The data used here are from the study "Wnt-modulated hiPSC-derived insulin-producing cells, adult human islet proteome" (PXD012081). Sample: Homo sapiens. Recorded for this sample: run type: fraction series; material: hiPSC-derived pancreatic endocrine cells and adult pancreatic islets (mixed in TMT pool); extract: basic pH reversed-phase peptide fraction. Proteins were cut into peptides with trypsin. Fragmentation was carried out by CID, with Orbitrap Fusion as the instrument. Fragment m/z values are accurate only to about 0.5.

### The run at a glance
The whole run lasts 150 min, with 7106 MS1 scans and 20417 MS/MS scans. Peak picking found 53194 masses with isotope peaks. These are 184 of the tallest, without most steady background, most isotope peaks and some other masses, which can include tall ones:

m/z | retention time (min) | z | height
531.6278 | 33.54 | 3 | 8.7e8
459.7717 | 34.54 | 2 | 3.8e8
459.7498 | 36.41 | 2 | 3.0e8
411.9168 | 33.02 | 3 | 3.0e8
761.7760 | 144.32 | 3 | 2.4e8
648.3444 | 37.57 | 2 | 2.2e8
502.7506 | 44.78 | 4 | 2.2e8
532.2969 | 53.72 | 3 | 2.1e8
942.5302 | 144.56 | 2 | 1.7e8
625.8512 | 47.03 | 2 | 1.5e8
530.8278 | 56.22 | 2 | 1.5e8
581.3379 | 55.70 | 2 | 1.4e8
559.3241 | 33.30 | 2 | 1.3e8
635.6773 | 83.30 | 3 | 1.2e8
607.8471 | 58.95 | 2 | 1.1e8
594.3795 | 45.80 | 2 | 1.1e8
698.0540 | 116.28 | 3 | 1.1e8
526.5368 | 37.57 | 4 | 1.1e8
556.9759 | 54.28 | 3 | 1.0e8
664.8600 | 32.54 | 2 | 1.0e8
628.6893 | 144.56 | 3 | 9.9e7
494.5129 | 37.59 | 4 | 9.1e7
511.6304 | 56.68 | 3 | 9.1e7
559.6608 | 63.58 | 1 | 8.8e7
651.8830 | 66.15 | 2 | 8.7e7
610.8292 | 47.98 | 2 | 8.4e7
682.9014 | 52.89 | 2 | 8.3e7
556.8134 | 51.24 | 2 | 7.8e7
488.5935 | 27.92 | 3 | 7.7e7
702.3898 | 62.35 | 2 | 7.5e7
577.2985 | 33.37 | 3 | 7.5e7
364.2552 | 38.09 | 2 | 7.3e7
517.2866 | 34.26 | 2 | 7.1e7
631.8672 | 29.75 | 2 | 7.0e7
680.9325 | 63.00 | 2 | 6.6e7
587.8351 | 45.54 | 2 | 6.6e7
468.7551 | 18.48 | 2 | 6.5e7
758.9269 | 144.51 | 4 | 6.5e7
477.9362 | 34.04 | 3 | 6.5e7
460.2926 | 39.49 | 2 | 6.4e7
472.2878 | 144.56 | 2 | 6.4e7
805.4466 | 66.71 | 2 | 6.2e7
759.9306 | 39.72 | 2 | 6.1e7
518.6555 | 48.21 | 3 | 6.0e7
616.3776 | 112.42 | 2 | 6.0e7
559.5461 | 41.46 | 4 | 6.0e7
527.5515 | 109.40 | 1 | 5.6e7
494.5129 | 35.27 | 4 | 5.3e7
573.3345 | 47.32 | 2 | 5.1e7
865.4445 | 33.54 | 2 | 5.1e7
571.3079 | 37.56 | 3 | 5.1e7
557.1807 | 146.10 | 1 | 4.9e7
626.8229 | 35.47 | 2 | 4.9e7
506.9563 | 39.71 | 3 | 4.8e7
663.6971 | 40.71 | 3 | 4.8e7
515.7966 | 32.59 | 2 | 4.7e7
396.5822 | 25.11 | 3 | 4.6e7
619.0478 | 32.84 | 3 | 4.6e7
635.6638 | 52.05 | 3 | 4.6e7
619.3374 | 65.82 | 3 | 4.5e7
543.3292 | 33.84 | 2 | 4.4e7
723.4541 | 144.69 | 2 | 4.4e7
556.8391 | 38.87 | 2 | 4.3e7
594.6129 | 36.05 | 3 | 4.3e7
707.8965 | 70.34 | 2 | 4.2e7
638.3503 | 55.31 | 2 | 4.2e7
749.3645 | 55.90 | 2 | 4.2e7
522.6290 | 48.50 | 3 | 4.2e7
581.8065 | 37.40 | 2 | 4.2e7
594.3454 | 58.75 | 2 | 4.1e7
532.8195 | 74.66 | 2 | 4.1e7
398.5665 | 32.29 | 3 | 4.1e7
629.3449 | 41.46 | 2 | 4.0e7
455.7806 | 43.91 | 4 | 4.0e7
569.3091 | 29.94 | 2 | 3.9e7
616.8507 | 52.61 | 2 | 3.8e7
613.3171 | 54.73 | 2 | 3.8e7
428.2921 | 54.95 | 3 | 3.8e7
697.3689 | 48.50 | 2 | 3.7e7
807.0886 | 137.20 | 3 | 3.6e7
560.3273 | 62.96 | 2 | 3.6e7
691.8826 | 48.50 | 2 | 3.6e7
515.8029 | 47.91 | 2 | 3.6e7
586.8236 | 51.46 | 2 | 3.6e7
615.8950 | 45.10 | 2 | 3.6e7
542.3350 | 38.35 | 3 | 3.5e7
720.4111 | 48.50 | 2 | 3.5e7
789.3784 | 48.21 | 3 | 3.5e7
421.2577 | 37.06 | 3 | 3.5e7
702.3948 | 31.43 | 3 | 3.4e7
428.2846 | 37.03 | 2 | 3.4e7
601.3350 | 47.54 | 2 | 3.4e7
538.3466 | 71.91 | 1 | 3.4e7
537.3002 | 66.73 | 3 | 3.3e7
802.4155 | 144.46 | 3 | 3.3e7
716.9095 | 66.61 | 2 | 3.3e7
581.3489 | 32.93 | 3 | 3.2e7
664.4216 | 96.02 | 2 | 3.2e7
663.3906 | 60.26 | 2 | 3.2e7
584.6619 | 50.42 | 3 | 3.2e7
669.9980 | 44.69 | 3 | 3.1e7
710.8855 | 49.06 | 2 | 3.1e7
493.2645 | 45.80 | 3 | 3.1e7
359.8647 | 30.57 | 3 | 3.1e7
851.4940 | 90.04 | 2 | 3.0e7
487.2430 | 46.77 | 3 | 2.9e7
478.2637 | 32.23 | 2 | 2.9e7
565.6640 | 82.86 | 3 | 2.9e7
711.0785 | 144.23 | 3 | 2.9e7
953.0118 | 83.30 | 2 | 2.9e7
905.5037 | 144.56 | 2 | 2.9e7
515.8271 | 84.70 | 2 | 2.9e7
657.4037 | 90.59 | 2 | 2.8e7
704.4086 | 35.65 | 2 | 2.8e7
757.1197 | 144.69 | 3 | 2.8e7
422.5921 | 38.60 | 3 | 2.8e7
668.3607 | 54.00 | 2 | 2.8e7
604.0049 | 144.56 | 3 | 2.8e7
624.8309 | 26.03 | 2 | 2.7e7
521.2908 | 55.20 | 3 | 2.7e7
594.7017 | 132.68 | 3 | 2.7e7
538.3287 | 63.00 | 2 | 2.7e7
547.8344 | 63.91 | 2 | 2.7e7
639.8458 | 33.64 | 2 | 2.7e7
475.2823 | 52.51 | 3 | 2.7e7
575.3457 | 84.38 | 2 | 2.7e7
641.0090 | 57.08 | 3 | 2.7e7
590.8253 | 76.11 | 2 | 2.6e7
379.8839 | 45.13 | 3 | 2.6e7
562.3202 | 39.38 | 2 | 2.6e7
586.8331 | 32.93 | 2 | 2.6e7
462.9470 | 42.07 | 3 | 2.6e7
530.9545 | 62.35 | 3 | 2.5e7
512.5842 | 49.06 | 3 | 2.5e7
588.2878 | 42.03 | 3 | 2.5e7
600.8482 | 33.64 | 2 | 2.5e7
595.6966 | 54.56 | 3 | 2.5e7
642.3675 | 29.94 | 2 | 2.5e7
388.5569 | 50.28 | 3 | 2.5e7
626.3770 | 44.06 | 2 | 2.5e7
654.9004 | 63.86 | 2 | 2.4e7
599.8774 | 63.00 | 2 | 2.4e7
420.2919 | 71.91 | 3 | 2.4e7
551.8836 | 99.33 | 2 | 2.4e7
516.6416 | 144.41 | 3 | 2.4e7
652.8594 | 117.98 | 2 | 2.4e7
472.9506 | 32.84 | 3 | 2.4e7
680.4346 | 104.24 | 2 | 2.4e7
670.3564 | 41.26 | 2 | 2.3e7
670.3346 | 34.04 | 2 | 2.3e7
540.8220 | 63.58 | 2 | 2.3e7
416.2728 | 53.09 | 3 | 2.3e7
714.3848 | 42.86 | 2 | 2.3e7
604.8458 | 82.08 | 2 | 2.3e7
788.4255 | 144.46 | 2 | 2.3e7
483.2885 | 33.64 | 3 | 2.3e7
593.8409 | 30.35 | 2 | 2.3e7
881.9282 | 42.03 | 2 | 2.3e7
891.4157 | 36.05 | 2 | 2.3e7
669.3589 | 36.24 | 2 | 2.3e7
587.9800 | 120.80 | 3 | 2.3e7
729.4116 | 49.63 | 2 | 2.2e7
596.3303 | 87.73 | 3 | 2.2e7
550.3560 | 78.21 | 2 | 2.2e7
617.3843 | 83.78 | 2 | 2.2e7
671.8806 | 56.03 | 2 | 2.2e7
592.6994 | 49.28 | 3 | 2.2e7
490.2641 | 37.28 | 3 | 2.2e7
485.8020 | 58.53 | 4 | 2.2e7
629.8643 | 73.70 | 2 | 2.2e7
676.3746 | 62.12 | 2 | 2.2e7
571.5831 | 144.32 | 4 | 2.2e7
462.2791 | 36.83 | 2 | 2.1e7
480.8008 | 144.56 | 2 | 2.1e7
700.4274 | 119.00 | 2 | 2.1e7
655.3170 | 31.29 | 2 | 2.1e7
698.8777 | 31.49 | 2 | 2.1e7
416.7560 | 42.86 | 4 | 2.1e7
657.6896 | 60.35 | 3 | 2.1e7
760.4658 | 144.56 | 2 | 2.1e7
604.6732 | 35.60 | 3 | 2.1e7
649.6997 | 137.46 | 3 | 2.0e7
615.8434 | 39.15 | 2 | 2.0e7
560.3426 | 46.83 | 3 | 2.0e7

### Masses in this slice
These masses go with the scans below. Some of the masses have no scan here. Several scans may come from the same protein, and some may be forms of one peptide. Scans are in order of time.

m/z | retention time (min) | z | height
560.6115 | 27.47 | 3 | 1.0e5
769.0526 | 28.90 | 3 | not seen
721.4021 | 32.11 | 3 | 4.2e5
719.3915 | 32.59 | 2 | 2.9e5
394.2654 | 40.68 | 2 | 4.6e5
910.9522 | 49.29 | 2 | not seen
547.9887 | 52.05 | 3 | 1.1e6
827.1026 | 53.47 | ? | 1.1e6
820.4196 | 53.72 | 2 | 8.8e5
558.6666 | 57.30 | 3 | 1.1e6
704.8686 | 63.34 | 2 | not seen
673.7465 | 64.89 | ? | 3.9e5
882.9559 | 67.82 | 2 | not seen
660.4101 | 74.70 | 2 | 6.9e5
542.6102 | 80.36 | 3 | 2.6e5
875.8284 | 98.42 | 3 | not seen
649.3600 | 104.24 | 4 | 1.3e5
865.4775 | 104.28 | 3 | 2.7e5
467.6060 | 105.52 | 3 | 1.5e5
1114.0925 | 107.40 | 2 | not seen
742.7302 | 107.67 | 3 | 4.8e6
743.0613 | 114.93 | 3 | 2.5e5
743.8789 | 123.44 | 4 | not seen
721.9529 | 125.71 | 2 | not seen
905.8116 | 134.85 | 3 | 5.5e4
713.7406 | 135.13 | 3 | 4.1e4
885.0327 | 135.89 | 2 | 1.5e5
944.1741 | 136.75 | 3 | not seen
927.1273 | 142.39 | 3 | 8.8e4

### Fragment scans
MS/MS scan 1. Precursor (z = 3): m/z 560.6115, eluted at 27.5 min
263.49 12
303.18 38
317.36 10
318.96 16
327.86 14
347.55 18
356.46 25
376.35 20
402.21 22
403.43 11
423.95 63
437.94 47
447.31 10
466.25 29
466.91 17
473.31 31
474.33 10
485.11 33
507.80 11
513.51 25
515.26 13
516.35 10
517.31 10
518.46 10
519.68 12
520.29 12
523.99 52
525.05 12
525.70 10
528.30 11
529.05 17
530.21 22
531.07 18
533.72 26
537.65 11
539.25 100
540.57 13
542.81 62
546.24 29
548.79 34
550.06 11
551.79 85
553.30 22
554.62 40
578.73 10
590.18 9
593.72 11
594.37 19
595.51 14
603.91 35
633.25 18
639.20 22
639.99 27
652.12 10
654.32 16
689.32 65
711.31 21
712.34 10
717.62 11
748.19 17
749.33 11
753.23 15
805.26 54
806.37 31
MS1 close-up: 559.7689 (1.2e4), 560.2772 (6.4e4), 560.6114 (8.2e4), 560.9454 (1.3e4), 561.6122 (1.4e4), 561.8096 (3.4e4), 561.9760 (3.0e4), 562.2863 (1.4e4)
Possible sequences:
#1 (+229.16)-HSVTGYGDC(+57.02)AVGAR with an M+1 precursor, probability 99%
Source protein: LIM domain-containing protein ajuba (AJUBA, Q96IF1)
What each peak is:
* 303.18 = y(3)
* 327.86 = b(4)^2
* 402.21 = y(4)
* 437.94 = b(6)^2
* 466.25 = b(7)^2
* 473.31 = y(5)
* 474.33 = y(5) M+1
* 485.11 = y(9)^2
* 523.99 = b(8)^2
* 553.30 = b(3)
* 554.62 = precursor-H2O^3
* 603.91 = b(9)^2
* 633.25 = y(6)
* 639.20 = b(10)^2
* 654.32 = b(4)
* 689.32 = b(11)^2
* 711.31 = b(5)
* 712.34 = b(5) M+1
* 805.26 = y(8)
* 806.37 = y(8) M+1

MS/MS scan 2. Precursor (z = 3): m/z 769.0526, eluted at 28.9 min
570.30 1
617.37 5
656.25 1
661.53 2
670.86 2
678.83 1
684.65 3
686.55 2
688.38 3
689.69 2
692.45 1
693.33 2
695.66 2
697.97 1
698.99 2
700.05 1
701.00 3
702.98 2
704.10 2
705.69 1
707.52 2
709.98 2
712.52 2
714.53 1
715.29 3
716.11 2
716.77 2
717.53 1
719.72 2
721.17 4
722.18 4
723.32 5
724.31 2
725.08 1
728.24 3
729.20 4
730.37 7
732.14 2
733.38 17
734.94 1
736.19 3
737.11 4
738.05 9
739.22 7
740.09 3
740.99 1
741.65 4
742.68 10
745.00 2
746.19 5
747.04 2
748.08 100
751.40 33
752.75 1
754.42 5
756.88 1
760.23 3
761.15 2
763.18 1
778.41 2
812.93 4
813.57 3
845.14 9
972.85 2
Possible sequences: no confident match

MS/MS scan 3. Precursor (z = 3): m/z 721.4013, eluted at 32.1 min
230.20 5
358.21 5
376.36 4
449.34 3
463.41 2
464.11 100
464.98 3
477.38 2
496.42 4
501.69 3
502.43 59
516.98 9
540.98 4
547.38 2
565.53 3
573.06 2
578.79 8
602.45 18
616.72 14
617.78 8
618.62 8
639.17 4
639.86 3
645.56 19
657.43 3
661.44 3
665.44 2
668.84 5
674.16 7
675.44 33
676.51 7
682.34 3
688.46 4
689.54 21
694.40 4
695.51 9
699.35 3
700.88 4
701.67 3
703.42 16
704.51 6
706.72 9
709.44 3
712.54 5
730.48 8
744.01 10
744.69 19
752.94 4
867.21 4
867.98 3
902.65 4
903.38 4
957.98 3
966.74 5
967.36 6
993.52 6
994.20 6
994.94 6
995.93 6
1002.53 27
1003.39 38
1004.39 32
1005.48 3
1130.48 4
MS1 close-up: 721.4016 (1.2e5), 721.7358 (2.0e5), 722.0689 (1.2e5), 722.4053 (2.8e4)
Possible sequences:
#1 (+42.01)-GEEANDDK(+229.16)K(+229.16)PTTK(+229.16), probability 99%
Source protein: Polyribonucleotide 5'-hydroxyl-kinase Clp1 (CLP1, Q92989)
What each peak is:
* 376.36 = y(1)
* 464.11 = y(6)^3
* 477.38 = y(2)
* 502.43 = y(7)^3
* 516.98 = y(5)^2
* 602.45 = y(10)^3
* 645.56 = y(11)^3
* 657.43 = y(4)-H2O
* 675.44 = y(4)
* 676.51 = y(4) M+1
* 695.51 = y(6)^2
* 744.69 = b(9)^2
* 752.94 = y(7)^2
* 1130.48 = b(8)

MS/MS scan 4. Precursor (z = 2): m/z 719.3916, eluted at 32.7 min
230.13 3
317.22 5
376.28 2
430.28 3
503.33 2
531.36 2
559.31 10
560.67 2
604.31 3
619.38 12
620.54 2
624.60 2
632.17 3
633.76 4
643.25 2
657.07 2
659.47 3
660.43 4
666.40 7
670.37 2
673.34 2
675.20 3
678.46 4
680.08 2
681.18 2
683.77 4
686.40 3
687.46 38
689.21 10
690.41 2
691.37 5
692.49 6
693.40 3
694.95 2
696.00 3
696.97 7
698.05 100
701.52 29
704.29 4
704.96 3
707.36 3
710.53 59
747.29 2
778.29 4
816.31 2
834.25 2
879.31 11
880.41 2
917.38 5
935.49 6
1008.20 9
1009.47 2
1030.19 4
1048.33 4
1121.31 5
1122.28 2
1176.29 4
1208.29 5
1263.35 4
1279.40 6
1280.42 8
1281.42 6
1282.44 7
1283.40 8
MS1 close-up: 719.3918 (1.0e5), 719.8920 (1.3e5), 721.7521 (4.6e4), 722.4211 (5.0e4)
Possible sequences:
#1 (+229.16)-SIETSSTLQSR, probability 99%
Source protein: CDK5 regulatory subunit-associated protein 2 (CDK5RAP2, Q96SN8)
What each peak is:
* 317.22 = b(1)
* 430.28 = b(2)
* 503.33 = y(4)
* 531.36 = a(3)
* 559.31 = b(3)
* 604.31 = y(5)
* 660.43 = b(4)
* 673.34 = y(6)-H2O
* 691.37 = y(6)
* 710.53 = precursor-H2O^2
* 778.29 = y(7)
* 879.31 = y(8)
* 880.41 = y(8) M+1
* 917.38 = b(7)-H2O
* 935.49 = b(7)

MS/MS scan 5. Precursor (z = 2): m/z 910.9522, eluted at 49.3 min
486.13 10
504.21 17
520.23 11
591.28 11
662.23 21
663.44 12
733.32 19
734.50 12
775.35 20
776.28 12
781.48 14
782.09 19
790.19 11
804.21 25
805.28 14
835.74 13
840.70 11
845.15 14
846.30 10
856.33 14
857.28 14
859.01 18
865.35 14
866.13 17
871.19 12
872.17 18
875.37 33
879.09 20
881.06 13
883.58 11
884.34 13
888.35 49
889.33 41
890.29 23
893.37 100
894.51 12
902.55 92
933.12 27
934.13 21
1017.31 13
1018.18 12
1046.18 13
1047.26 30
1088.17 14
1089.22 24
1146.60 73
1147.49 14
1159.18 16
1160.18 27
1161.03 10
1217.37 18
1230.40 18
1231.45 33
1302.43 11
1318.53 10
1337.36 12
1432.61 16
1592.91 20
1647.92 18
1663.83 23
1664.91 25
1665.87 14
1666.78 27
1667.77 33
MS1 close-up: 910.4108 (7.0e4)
Possible sequences:
#1 (+229.16)-C(+57.02)NTQAELLAAGC(+57.02)QR, probability 99%
Source protein: Integrin beta-4 (ITGB4, P16144)
What each peak is:
* 486.13 = b(2)-H2O
* 504.21 = b(2)
* 520.23 = y(4)
* 591.28 = y(5)
* 662.23 = y(6)
* 733.32 = b(4)
* 775.35 = y(7)
* 804.21 = b(5)
* 805.28 = b(5) M+1
* 888.35 = y(8)
* 933.12 = b(6)
* 1017.31 = y(9)
* 1230.40 = b(9)

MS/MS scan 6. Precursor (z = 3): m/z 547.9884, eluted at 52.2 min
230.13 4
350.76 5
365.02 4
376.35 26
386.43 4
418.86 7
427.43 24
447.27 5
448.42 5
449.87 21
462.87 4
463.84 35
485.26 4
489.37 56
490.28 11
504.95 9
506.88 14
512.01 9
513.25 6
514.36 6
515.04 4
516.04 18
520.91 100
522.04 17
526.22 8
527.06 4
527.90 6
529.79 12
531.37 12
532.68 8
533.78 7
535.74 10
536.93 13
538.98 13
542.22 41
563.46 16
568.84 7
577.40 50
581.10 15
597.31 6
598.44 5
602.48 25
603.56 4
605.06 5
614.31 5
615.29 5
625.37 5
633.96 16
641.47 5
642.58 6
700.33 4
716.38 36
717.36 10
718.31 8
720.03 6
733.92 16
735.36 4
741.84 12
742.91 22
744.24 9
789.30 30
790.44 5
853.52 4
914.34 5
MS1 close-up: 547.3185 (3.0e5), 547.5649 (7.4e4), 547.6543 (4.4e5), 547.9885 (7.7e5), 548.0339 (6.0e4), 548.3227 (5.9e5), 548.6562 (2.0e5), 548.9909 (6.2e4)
Possible sequences:
#1 (+229.16)-C(+57.02)VQTAHNILK(+229.16), probability 99%
Source protein: Ubiquitin-associated and SH3 domain-containing protein B (UBASH3B, Q8TF42)
What each peak is:
* 376.35 = y(1)
* 427.43 = y(5)^2
* 462.87 = y(6)^2
* 463.84 = b(6)^2
* 489.37 = y(2) or b(2)
* 512.01 = b(7)-H2O^2
* 520.91 = b(7)^2
* 542.22 = precursor-H2O^3
* 577.40 = y(8)^2 or b(8)^2
* 602.48 = y(3)
* 603.56 = y(3) M+1
* 633.96 = b(9)^2
* 716.38 = y(4)
* 717.36 = y(4) M+1
* 789.30 = b(5)
* 790.44 = b(5) M+1
* 853.52 = y(5)

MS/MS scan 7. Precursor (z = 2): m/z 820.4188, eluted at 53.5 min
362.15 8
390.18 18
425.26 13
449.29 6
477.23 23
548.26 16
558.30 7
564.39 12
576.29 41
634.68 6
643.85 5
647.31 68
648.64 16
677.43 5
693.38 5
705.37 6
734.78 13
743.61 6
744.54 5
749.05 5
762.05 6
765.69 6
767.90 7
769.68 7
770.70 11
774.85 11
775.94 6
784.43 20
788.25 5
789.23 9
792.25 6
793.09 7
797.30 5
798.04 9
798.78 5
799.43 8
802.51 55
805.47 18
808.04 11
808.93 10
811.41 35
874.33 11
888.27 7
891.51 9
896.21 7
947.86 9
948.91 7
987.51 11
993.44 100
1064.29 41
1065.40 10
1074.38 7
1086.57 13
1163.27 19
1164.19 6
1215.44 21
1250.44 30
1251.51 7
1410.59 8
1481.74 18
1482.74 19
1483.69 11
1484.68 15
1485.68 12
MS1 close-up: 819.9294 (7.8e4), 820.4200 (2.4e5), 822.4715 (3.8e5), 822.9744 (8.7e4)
Possible sequences:
#1 (+229.16)-C(+57.02)SVAPGSVVEYSR, probability 99%
Source protein: Fucose-1-phosphate guanylyltransferase (FPGT, O14772)
What each peak is:
* 362.15 = a(1)
* 390.18 = b(1)
* 425.26 = y(3)
* 449.29 = a(2)
* 477.23 = b(2)
* 548.26 = a(3)
* 558.30 = b(3)-H2O
* 576.29 = b(3)
* 647.31 = b(4)
* 811.41 = precursor-H2O^2
* 888.27 = b(7)
* 987.51 = b(8)
* 993.44 = y(9)
* 1086.57 = b(9)
* 1250.44 = y(12)
* 1251.51 = y(12) M+1

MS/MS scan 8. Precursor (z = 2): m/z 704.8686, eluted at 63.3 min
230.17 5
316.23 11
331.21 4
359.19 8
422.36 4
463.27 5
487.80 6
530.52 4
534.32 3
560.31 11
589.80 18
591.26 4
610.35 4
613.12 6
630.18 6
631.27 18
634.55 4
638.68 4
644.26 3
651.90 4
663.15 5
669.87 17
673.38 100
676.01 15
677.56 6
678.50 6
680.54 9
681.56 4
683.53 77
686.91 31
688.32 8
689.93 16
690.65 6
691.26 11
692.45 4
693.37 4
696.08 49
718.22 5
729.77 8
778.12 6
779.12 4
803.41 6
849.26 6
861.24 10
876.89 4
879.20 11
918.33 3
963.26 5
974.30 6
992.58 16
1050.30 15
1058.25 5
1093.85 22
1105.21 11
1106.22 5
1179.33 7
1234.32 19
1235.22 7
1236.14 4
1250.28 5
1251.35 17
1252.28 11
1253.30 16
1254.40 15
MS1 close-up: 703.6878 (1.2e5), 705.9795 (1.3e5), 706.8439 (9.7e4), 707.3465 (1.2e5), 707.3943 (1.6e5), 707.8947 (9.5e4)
Possible sequences:
#1 (+229.16)-ESNMSTLLER, probability 99%
Source protein: Mitotic checkpoint serine/threonine-protein kinase BUB1 beta (BUB1B, O60566)
What each peak is:
* 316.23 = y(5)^2
* 331.21 = a(1)
* 359.19 = b(1)
* 560.31 = b(3)
* 631.27 = y(5)
* 663.15 = a(4)
* 673.38 = b(4)-H2O
* 691.26 = b(4)
* 692.45 = b(4) M+1
* 696.08 = precursor-H2O^2
* 718.22 = y(6)
* 778.12 = b(5)
* 779.12 = b(5) M+1
* 849.26 = y(7)
* 861.24 = b(6)-H2O
* 879.20 = b(6)
* 963.26 = y(8)
* 974.30 = b(7)-H2O
* 992.58 = b(7)
* 1050.30 = y(9)
* 1234.32 = b(9)
* 1235.22 = b(9) M+1

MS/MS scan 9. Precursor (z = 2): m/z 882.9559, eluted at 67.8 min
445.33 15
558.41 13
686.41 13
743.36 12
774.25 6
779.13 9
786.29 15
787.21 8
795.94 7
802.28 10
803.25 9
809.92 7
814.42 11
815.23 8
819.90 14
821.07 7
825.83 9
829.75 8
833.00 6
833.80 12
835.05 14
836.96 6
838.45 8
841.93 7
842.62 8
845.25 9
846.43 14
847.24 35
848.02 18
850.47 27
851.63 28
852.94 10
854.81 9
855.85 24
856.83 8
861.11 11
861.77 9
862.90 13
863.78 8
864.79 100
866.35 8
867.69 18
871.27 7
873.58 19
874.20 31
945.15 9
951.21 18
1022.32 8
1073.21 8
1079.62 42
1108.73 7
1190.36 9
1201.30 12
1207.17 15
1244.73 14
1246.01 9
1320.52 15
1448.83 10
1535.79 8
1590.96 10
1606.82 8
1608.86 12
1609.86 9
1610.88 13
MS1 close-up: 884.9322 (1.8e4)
Possible sequences:
#1 (+229.16)-SQLQGAMQQFNQR, probability 99%
Source protein: E3 ubiquitin-protein ligase Itchy homolog (ITCH, Q96J02)
What each peak is:
* 445.33 = b(2)
* 558.41 = b(3)
* 686.41 = b(4)
* 743.36 = b(5)
* 814.42 = b(6)
* 874.20 = precursor-H2O^2
* 951.21 = y(7)
* 1022.32 = y(8)
* 1079.62 = y(9)
* 1320.52 = y(11)
* 1448.83 = y(12)

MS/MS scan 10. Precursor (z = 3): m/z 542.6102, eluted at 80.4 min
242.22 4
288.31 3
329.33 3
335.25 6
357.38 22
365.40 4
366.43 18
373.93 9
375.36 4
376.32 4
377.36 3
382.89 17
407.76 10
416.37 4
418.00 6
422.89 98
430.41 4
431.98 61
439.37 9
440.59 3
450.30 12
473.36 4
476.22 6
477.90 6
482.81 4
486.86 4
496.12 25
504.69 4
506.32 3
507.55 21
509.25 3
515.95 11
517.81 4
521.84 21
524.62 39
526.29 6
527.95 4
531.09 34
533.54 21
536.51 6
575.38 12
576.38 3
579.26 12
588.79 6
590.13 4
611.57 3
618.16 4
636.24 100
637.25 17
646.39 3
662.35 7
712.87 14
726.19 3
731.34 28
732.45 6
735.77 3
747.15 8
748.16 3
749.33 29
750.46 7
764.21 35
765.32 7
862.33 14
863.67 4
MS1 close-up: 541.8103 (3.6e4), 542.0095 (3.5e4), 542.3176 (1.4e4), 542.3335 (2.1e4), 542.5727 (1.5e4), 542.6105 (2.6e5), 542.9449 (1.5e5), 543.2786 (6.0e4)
Possible sequences:
#1 (+229.16)-FVVSSLQGEDC(+57.02)R, probability 99%
Source protein: COMM domain-containing protein 5 (COMMD5, Q9GZQ3)
What each peak is:
* 335.25 = y(2)
* 382.89 = y(6)^2
* 422.89 = b(6)-H2O^2
* 431.98 = b(6)^2
* 439.37 = y(7)^2
* 450.30 = y(3)
* 476.22 = b(2)
* 482.81 = y(8)^2
* 496.12 = b(7)^2
* 524.62 = b(8)^2
* 526.29 = y(9)^2
* 575.38 = b(3)
* 576.38 = b(3) M+1
* 579.26 = y(4)
* 636.24 = y(5)
* 637.25 = y(5) M+1
* 662.35 = b(4)
* 731.34 = b(5)-H2O
* 732.45 = b(5)-H2O M+1
* 749.33 = b(5)
* 750.46 = b(5) M+1
* 764.21 = y(6)
* 765.32 = y(6) M+1
* 862.33 = b(6)

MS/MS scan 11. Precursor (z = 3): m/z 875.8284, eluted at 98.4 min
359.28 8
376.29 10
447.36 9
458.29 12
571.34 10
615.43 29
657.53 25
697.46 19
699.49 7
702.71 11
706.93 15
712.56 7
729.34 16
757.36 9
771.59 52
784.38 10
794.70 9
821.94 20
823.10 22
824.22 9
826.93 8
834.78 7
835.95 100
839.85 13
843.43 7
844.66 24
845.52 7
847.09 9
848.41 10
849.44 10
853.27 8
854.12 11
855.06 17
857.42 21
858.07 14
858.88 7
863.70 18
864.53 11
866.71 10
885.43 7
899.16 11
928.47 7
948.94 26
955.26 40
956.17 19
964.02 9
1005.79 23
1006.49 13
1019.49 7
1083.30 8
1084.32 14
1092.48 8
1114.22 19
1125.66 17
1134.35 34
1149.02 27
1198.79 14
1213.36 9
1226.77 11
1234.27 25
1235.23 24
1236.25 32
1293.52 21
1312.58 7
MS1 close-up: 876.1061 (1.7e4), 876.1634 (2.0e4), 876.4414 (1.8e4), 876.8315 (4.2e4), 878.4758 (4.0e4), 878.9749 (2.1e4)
Possible sequences:
#1 (+229.16)-VLEQAEGK(+229.16)VEEPENPAAK(+229.16), probability 99%
Source protein: Chromodomain-helicase-DNA-binding protein 7 (CHD7, Q9P2D1)
What each peak is:
* 359.28 = y(1)-NH3
* 376.29 = y(1)
* 447.36 = y(2)
* 571.34 = b(3)
* 615.43 = y(4)
* 657.53 = b(8)^2
* 699.49 = b(4)
* 706.93 = b(9)^2
* 729.34 = y(5)
* 771.59 = b(10)^2
* 835.95 = b(11)^2 or y(11)^2
* 863.70 = y(12)^2
* 899.16 = b(6)
* 948.94 = b(13)^2
* 955.26 = y(7)
* 956.17 = y(7) M+1
* 964.02 = y(14)^2
* 1005.79 = b(14)^2
* 1084.32 = y(8)
* 1092.48 = y(16)^2
* 1125.66 = b(17)^2
* 1149.02 = y(17)^2
* 1213.36 = y(9)
* 1312.58 = y(10)

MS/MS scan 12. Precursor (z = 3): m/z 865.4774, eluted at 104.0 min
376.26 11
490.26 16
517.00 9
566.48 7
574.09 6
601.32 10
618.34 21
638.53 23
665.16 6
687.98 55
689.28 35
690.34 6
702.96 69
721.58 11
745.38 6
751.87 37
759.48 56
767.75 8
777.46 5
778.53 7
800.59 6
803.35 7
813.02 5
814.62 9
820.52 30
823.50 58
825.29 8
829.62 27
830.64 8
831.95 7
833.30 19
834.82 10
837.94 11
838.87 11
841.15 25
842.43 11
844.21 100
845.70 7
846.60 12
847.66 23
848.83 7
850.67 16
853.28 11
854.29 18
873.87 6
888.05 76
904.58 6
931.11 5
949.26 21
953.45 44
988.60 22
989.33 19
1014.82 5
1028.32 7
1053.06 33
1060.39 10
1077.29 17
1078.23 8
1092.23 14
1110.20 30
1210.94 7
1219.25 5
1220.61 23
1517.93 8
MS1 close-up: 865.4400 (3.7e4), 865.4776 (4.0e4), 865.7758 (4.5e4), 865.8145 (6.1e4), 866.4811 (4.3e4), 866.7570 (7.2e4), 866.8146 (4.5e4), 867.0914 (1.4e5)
Possible sequences:
#1 (+229.16)-K(+229.16)VFAQNEEIQEMAQNK(+229.16), probability 99%
Source protein: Anterior gradient protein 3 (AGR3, Q8TD06)
What each peak is:
* 376.26 = y(1)
* 490.26 = y(2)
* 517.00 = b(5)^2
* 601.32 = y(3)-NH3
* 618.34 = y(3)
* 638.53 = b(7)^2
* 689.28 = y(4)
* 690.34 = y(4) M+1
* 702.96 = b(8)^2
* 759.48 = b(9)^2
* 803.35 = y(5)-NH3
* 820.52 = y(5)
* 823.50 = b(10)^2
* 833.30 = b(3)
* 845.70 = y(12)^2
* 888.05 = b(11)^2
* 904.58 = b(4)
* 949.26 = y(6)
* 953.45 = b(12)^2
* 989.33 = b(13)^2
* 1053.06 = b(14)^2
* 1060.39 = y(7)-NH3
* 1077.29 = y(7)
* 1078.23 = y(7) M+1
* 1110.20 = b(15)^2
* 1517.93 = b(9)

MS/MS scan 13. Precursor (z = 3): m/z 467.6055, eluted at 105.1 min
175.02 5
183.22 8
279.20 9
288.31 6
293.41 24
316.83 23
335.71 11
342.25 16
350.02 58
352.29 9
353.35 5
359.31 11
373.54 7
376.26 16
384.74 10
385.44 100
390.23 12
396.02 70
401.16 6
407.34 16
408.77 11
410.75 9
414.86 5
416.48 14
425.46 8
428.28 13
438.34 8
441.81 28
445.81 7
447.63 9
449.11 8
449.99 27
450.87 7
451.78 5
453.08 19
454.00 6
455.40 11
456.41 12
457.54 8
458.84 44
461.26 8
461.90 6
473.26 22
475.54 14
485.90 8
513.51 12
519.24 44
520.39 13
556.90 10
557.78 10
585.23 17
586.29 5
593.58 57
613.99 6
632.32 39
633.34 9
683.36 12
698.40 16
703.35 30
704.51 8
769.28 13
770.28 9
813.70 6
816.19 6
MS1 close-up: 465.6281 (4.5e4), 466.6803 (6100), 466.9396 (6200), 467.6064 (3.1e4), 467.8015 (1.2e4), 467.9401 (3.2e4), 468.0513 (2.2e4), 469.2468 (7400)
Possible sequences:
#1 (+229.16)-HAFLALC(+57.02)ALR, probability 99%
Source protein: Serine/threonine-protein phosphatase 4 regulatory subunit 3A (PPP4R3A, Q6IN85)
What each peak is:
* 175.02 = y(1)
* 288.31 = y(2)
* 293.41 = b(3)^2
* 316.83 = y(5)^2
* 350.02 = b(4)^2
* 352.29 = y(6)^2
* 359.31 = y(3)
* 376.26 = b(5)-H2O^2
* 385.44 = b(5)^2
* 408.77 = y(7)^2
* 438.34 = b(2)
* 441.81 = b(6)^2
* 519.24 = y(4)
* 520.39 = y(4) M+1
* 585.23 = b(3)
* 586.29 = b(3) M+1
* 613.99 = b(9)^2
* 632.32 = y(5)
* 633.34 = y(5) M+1
* 698.40 = b(4)
* 703.35 = y(6)
* 704.51 = y(6) M+1

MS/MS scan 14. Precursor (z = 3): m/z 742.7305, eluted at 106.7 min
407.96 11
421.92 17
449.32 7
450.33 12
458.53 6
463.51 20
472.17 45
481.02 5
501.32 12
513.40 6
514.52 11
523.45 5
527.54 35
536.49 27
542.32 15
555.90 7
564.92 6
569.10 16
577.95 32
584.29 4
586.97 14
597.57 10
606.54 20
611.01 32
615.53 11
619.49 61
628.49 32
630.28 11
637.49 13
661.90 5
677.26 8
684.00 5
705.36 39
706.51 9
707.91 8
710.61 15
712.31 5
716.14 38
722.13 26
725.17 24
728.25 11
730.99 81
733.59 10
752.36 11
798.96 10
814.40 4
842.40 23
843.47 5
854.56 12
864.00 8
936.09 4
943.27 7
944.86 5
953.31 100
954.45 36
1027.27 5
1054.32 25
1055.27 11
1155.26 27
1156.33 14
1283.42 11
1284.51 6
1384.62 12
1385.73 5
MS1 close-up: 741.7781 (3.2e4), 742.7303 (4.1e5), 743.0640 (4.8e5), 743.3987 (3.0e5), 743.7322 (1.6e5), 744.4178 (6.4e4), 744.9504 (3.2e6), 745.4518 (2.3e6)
Possible sequences:
#1 (+229.16)-LQAYHTQTTPLIEYYR, probability 99%
Source protein: Adenylate kinase 2, mitochondrial (AK2, P54819)
What each peak is:
* 421.92 = b(5)^2
* 472.17 = b(6)^2
* 501.32 = y(3)
* 527.54 = y(8)^2
* 536.49 = b(7)^2
* 542.32 = b(3)
* 577.95 = y(9)^2 or b(8)-H2O^2
* 586.97 = b(8)^2
* 628.49 = y(15)^3 or b(9)-H2O^2
* 630.28 = y(4)
* 637.49 = b(9)^2
* 705.36 = b(4)
* 706.51 = b(4) M+1
* 725.17 = y(5)-H2O
* 752.36 = y(12)-H2O^2
* 798.96 = b(12)^2
* 814.40 = a(5)
* 842.40 = b(5)
* 843.47 = b(5) M+1
* 854.56 = b(13)-H2O^2
* 943.27 = b(6)
* 944.86 = b(14)^2
* 953.31 = y(7)
* 954.45 = y(7) M+1
* 1054.32 = y(8)
* 1055.27 = y(8) M+1
* 1283.42 = y(10)
* 1284.51 = y(10) M+1
* 1384.62 = y(11)
* 1385.73 = y(11) M+1

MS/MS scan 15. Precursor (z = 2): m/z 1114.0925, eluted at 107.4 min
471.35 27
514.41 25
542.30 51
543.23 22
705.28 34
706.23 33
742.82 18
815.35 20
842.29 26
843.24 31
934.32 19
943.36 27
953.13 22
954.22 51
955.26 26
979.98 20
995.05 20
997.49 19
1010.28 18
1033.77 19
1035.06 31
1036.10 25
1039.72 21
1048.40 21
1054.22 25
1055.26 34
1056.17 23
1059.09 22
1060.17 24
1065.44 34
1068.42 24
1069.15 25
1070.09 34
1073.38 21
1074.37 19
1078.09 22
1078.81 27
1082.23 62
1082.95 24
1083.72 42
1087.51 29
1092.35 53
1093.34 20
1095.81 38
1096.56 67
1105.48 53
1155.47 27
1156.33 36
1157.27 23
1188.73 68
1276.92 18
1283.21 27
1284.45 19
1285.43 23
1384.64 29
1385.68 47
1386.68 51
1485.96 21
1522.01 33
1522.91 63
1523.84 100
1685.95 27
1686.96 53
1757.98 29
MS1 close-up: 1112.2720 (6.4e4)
Possible sequences:
#1 (+229.16)-LQAYHTQTTPLIEYYR with an M+1 precursor, probability 85%
#2 (+229.16)-LQAYHTQ(+0.98)TTPLIEYYR, probability 15%
The 1 Da shift has two readings: isotope or deamidation.
Source protein: Adenylate kinase 2, mitochondrial (AK2, P54819)
What each peak is (top candidate):
* 471.35 = b(2)
* 514.41 = a(3)
* 542.30 = b(3)
* 543.23 = b(3) M+1
* 705.28 = b(4)
* 842.29 = b(5)
* 843.24 = y(13)^2
* 943.36 = b(6)
* 1105.48 = precursor-NH3^2
* 1155.47 = y(9)
* 1384.64 = y(11)
* 1522.01 = y(12)

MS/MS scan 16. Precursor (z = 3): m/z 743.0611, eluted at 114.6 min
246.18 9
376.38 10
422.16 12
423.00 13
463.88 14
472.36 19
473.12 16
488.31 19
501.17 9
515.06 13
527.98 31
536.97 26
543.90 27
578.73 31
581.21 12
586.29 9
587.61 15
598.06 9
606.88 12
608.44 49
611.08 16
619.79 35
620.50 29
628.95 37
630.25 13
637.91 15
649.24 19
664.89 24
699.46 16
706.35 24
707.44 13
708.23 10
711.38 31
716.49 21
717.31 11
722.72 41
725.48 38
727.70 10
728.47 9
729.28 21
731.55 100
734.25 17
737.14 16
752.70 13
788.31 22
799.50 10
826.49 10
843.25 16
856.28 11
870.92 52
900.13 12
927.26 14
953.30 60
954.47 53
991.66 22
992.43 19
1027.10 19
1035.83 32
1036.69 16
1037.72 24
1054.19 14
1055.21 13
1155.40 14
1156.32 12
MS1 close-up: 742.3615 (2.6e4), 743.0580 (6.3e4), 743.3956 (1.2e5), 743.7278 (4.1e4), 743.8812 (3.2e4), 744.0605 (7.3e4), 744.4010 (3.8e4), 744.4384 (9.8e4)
Relative to scan 14, this peptide measures about 0.99 Da heavier. The peaks in common include scan 14's b(5)^2, b(7)^2, b(9)^2, y(3), y(4), y(7) and y(8)^2.
Possible sequences:
#1 (+229.16)-LQ(+0.98)AYHTQTTPLIEYYR, probability 95%
Source protein: Adenylate kinase 2, mitochondrial (AK2, P54819)
What each peak is:
* 422.16 = b(5)^2
* 472.36 = b(2)
* 501.17 = y(3)
* 527.98 = y(8)^2
* 536.97 = b(7)^2
* 578.73 = y(9)^2
* 587.61 = b(8)^2
* 628.95 = y(15)^3 or b(9)-H2O^2
* 630.25 = y(4)
* 637.91 = b(9)^2
* 706.35 = b(4)
* 707.44 = b(4) M+1
* 737.14 = precursor-H2O^3
* 799.50 = b(12)^2
* 826.49 = b(5)-NH3
* 843.25 = y(13)^2 or b(5)
* 856.28 = y(6)
* 953.30 = y(7)
* 1027.10 = b(15)^2

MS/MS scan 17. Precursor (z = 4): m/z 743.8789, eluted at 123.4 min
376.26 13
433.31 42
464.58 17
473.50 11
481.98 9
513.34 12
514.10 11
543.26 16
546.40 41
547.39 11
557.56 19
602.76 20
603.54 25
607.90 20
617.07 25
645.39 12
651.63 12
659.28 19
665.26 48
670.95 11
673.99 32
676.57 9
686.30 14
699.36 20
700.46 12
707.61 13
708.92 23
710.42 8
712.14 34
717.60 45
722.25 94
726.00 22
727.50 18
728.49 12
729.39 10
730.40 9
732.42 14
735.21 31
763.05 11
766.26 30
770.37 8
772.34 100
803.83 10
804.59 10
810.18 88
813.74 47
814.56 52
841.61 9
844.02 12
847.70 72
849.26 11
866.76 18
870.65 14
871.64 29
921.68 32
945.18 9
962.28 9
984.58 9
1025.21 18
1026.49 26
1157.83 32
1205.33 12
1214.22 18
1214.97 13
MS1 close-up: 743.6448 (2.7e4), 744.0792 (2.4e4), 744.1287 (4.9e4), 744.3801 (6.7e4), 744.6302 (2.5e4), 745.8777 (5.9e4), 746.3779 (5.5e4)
Possible sequences:
#1 (+229.16)-HNEAYTWTNPTC(+57.02)C(+57.02)VHNVIIGK(+229.16), probability 99%
Source protein: Oxysterol-binding protein-related protein 2 (OSBPL2, Q9H1P3)
What each peak is:
* 376.26 = y(1)
* 433.31 = y(2)
* 473.50 = b(6)^2
* 543.26 = y(12)^3
* 546.40 = y(3)
* 547.39 = y(3) M+1
* 617.07 = b(8)^2
* 659.28 = y(4)
* 673.99 = b(9)^2
* 710.42 = y(16)^3
* 722.25 = b(10)^2
* 772.34 = b(17)^3
* 813.74 = y(12)^2
* 847.70 = b(19)^3
* 921.68 = y(14)^2
* 1157.83 = b(17)^2
* 1214.22 = b(18)^2

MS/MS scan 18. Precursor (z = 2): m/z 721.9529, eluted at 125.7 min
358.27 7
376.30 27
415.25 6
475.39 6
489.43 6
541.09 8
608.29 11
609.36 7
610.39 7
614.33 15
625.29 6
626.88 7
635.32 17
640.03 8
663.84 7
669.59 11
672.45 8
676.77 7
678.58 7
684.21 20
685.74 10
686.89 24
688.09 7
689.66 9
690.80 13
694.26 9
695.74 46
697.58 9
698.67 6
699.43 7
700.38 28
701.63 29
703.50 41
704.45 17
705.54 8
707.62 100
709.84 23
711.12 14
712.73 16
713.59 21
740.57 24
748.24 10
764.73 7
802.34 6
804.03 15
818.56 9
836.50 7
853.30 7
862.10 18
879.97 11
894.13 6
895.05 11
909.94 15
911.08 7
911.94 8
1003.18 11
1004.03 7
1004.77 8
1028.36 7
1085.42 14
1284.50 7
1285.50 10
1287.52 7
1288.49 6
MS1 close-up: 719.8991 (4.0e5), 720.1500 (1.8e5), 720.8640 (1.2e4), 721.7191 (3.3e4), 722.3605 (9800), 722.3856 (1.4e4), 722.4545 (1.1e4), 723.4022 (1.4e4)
Possible sequences:
#1 (+229.16)-QGPLDLTLK(+229.16), probability 99%
Source protein: Oligophrenin-1 (OPHN1, O60890)
What each peak is:
* 376.30 = y(1)
* 415.25 = b(2)
* 489.43 = y(2)
* 608.29 = b(4)-NH3
* 625.29 = b(4)
* 703.50 = y(4)
* 704.45 = y(4) M+1
* 740.57 = b(5)
* 818.56 = y(5)
* 836.50 = b(6)-NH3

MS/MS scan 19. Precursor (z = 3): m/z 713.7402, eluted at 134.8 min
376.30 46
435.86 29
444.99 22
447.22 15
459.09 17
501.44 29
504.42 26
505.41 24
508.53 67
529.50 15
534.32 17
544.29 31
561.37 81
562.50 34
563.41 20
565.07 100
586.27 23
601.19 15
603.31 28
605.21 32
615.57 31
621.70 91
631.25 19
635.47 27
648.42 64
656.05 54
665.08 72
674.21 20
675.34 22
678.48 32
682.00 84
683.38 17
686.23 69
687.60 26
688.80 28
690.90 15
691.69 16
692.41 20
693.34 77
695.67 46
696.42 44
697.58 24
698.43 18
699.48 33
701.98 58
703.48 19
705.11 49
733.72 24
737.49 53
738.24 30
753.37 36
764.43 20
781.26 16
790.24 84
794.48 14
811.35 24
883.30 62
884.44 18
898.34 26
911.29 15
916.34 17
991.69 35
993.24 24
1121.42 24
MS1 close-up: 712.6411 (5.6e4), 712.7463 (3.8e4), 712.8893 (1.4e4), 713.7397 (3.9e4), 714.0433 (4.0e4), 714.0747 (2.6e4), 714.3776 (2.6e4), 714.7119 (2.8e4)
Possible sequences:
#1 (+229.16)-VNTSEGVVLLSYSGQK(+229.16), probability 99%
Source protein: Msx2-interacting protein (SPEN, Q96T58)
What each peak is:
* 376.30 = y(1)
* 504.42 = y(2)
* 508.53 = b(8)^2
* 544.29 = b(3)
* 561.37 = y(3)
* 562.50 = y(3) M+1
* 565.07 = b(9)^2
* 621.70 = b(10)^2
* 648.42 = y(4)
* 656.05 = b(11)-H2O^2
* 665.08 = b(11)^2
* 690.90 = y(11)^2
* 737.49 = b(12)-H2O^2
* 790.24 = b(13)^2
* 794.48 = y(5)-NH3
* 811.35 = y(5)
* 916.34 = b(7)

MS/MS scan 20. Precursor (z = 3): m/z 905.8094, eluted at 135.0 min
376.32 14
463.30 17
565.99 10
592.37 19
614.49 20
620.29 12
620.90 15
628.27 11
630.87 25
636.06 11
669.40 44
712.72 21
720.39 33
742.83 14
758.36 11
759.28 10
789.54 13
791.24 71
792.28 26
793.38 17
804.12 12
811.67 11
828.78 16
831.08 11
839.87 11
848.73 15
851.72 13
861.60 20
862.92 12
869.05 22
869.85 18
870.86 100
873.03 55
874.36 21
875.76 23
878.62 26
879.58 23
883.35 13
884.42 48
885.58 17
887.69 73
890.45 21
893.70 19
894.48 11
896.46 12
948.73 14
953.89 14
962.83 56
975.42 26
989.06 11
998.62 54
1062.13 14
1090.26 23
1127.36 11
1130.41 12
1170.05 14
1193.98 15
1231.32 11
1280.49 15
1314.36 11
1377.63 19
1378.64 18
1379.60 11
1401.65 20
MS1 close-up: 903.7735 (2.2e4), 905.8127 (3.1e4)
Possible sequences:
#1 (+229.16)-VWIMQNETGISHDAIAQESK(+229.16), probability 99%
Source protein: Zinc finger CCCH domain-containing protein 7A (ZC3H7A, Q8IWR0)
What each peak is:
* 376.32 = y(1)
* 463.30 = y(2)
* 592.37 = y(3)
* 614.49 = y(9)^2
* 628.27 = b(3)
* 720.39 = y(4)
* 742.83 = y(12)^2
* 791.24 = y(5)
* 792.28 = y(5) M+1
* 870.86 = b(13)^2
* 962.83 = b(15)^2
* 975.42 = y(7)
* 998.62 = b(16)^2
* 1127.36 = b(18)^2
* 1130.41 = b(7)
* 1193.98 = y(19)^2
* 1401.65 = b(10)

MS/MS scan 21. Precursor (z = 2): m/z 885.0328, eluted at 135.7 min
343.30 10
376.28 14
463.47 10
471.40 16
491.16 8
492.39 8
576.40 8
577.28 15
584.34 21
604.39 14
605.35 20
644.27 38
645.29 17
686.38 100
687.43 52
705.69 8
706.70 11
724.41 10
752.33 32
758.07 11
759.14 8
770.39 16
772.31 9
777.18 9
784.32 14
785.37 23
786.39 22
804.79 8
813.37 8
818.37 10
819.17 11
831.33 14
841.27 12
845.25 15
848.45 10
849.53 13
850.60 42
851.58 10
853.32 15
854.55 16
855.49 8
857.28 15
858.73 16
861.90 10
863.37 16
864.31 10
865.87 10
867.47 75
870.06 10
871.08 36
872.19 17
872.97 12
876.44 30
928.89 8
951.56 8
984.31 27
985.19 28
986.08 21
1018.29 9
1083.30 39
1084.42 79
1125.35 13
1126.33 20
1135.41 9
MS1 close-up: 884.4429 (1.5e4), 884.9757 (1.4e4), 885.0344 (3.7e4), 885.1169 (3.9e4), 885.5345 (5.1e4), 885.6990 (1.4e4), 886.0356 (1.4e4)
Possible sequences:
#1 (+229.16)-Q(+0.98)IGDNLIVPGGVK(+229.16), probability 55%
#2 (+229.16)-QIGDN(+0.98)LIVPGGVK(+229.16), probability 30%
#3 none of these, probability 15%
These differ only in where the modification sits.
Source protein: Dihydropyrimidinase-related protein 3 (DPYSL3, Q14195)
What each peak is (top candidate):
* 376.28 = y(1)
* 644.27 = b(4)
* 645.29 = b(4) M+1
* 686.38 = y(5)
* 687.43 = y(5) M+1
* 705.69 = y(12)^2
* 758.07 = b(5)
* 785.37 = y(6)
* 853.32 = b(6)-H2O
* 871.08 = b(6)
* 872.19 = b(6) M+1
* 984.31 = b(7)
* 1083.30 = b(8)

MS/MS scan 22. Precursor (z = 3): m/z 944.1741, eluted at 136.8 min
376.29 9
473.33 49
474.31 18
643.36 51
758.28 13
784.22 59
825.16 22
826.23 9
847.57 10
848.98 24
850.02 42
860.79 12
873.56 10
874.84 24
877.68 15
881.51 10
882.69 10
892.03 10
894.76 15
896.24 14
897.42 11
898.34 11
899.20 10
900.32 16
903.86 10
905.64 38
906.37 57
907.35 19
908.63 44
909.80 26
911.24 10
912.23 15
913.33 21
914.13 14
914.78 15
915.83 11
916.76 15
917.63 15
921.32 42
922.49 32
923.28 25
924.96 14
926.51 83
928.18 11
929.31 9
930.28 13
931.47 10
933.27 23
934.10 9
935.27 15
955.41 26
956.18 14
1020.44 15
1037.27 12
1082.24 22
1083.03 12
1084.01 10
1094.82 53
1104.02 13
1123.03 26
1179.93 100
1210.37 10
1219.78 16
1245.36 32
Possible sequences:
#1 (+229.16)-K(+229.16)TC(+57.02)NPTYNEMLVYDGIPK(+229.16), probability 99%
Source protein: Phosphatidylinositol 4-phosphate 3-kinase C2 domain-containing subunit beta (PIK3C2B, O00750)
What each peak is:
* 376.29 = y(1)
* 473.33 = y(2)
* 474.31 = y(2) M+1
* 643.36 = y(4)
* 758.28 = y(5)
* 784.22 = b(9)^2
* 906.37 = b(11)^2
* 921.32 = y(6)
* 935.27 = y(14)^2
* 955.41 = b(12)^2
* 1020.44 = y(7)
* 1037.27 = b(13)^2
* 1094.82 = b(14)^2
* 1123.03 = b(15)^2 or y(17)^2
* 1179.93 = b(16)^2

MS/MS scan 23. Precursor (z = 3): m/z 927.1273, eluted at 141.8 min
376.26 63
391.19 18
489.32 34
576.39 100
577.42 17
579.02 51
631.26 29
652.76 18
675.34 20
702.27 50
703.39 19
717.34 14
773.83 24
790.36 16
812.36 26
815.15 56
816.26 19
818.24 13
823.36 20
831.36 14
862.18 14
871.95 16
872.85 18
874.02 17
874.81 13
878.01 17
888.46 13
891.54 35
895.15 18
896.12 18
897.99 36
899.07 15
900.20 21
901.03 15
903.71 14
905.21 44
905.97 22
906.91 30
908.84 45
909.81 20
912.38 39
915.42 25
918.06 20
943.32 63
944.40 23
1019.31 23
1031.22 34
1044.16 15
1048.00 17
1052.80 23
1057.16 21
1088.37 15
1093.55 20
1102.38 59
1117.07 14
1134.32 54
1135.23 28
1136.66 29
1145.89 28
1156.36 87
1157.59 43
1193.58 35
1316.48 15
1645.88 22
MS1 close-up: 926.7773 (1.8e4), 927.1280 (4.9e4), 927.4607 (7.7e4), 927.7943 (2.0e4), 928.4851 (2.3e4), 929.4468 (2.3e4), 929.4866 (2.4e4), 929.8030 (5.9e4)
Possible sequences:
#1 (+229.16)-C(+57.02)QLALQNVC(+57.02)DDVDNDDVSLK(+229.16), probability 99%
Source protein: Alpha-ketoglutarate-dependent dioxygenase FTO (FTO, Q9C0B1)
What each peak is:
* 376.26 = y(1)
* 489.32 = y(2)
* 576.39 = y(3)
* 577.42 = y(3) M+1
* 631.26 = b(3)
* 675.34 = y(4)
* 702.27 = b(4)
* 703.39 = b(4) M+1
* 773.83 = b(11)^2
* 790.36 = y(5)
* 812.36 = y(12)^2
* 815.15 = b(5)
* 816.26 = b(5) M+1
* 823.36 = b(12)^2
* 862.18 = y(13)^2
* 871.95 = b(13)-H2O^2
* 905.21 = y(6)
* 915.42 = a(6)
* 943.32 = b(6)
* 944.40 = b(6) M+1
* 1019.31 = y(7)
* 1052.80 = b(16)^2
* 1093.55 = b(17)-H2O^2
* 1102.38 = b(17)^2
* 1134.32 = y(8)
* 1135.23 = y(8) M+1
* 1145.89 = b(18)^2
* 1156.36 = b(8)
* 1193.58 = b(19)-H2O^2
* 1316.48 = b(9)

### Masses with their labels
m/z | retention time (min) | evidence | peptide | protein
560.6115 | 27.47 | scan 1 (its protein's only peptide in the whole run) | (+229.16)-HSVTGYGDC(+57.02)AVGAR with an M+1 precursor | AJUBA (rests on one peptide)
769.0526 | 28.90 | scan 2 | not assigned | -
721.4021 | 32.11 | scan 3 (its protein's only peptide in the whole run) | (+42.01)-GEEANDDK(+229.16)K(+229.16)PTTK(+229.16) | CLP1 (rests on one peptide)
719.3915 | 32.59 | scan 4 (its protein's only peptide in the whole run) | (+229.16)-SIETSSTLQSR | CDK5RAP2 (rests on one peptide)
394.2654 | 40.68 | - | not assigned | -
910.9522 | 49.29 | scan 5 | (+229.16)-C(+57.02)NTQAELLAAGC(+57.02)QR | ITGB4
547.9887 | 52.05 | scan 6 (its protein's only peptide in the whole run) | (+229.16)-C(+57.02)VQTAHNILK(+229.16) | UBASH3B (rests on one peptide)
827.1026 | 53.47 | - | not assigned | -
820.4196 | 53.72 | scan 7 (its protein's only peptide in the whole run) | (+229.16)-C(+57.02)SVAPGSVVEYSR | FPGT (rests on one peptide)
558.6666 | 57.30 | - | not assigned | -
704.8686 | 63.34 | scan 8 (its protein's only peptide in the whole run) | (+229.16)-ESNMSTLLER | BUB1B (rests on one peptide)
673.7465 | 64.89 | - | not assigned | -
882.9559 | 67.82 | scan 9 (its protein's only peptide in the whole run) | (+229.16)-SQLQGAMQQFNQR | ITCH (rests on one peptide)
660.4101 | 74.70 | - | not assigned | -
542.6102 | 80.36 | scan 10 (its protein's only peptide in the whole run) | (+229.16)-FVVSSLQGEDC(+57.02)R | COMMD5 (rests on one peptide)
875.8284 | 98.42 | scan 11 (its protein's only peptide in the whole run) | (+229.16)-VLEQAEGK(+229.16)VEEPENPAAK(+229.16) | CHD7 (rests on one peptide)
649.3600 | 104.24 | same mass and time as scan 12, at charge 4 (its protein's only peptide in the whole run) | (+229.16)-K(+229.16)VFAQNEEIQEMAQNK(+229.16) | AGR3 (rests on one peptide)
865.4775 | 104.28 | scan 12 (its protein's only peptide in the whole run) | (+229.16)-K(+229.16)VFAQNEEIQEMAQNK(+229.16) | AGR3 (rests on one peptide)
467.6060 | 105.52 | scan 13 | (+229.16)-HAFLALC(+57.02)ALR | PPP4R3A
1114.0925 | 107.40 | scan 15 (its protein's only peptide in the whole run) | (+229.16)-LQAYHTQTTPLIEYYR with an M+1 precursor | AK2 (rests on one peptide)
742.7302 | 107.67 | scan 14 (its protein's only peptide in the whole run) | (+229.16)-LQAYHTQTTPLIEYYR | AK2 (rests on one peptide)
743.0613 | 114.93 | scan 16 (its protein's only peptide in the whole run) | (+229.16)-LQ(+0.98)AYHTQTTPLIEYYR | AK2 (rests on one peptide)
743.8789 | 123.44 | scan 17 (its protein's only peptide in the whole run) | (+229.16)-HNEAYTWTNPTC(+57.02)C(+57.02)VHNVIIGK(+229.16) | OSBPL2 (rests on one peptide)
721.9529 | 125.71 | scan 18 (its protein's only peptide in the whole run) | (+229.16)-QGPLDLTLK(+229.16) | OPHN1 (rests on one peptide)
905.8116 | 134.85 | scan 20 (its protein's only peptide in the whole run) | (+229.16)-VWIMQNETGISHDAIAQESK(+229.16) | ZC3H7A (rests on one peptide)
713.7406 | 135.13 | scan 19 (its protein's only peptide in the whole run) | (+229.16)-VNTSEGVVLLSYSGQK(+229.16) | SPEN (rests on one peptide)
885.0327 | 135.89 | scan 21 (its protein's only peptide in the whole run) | (+229.16)-Q(+0.98)IGDNLIVPGGVK(+229.16) (site uncertain) | DPYSL3 (rests on one peptide)
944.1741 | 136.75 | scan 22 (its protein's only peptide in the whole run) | (+229.16)-K(+229.16)TC(+57.02)NPTYNEMLVYDGIPK(+229.16) | PIK3C2B (rests on one peptide)
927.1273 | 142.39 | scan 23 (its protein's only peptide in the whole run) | (+229.16)-C(+57.02)QLALQNVC(+57.02)DDVDNDDVSLK(+229.16) | FTO (rests on one peptide)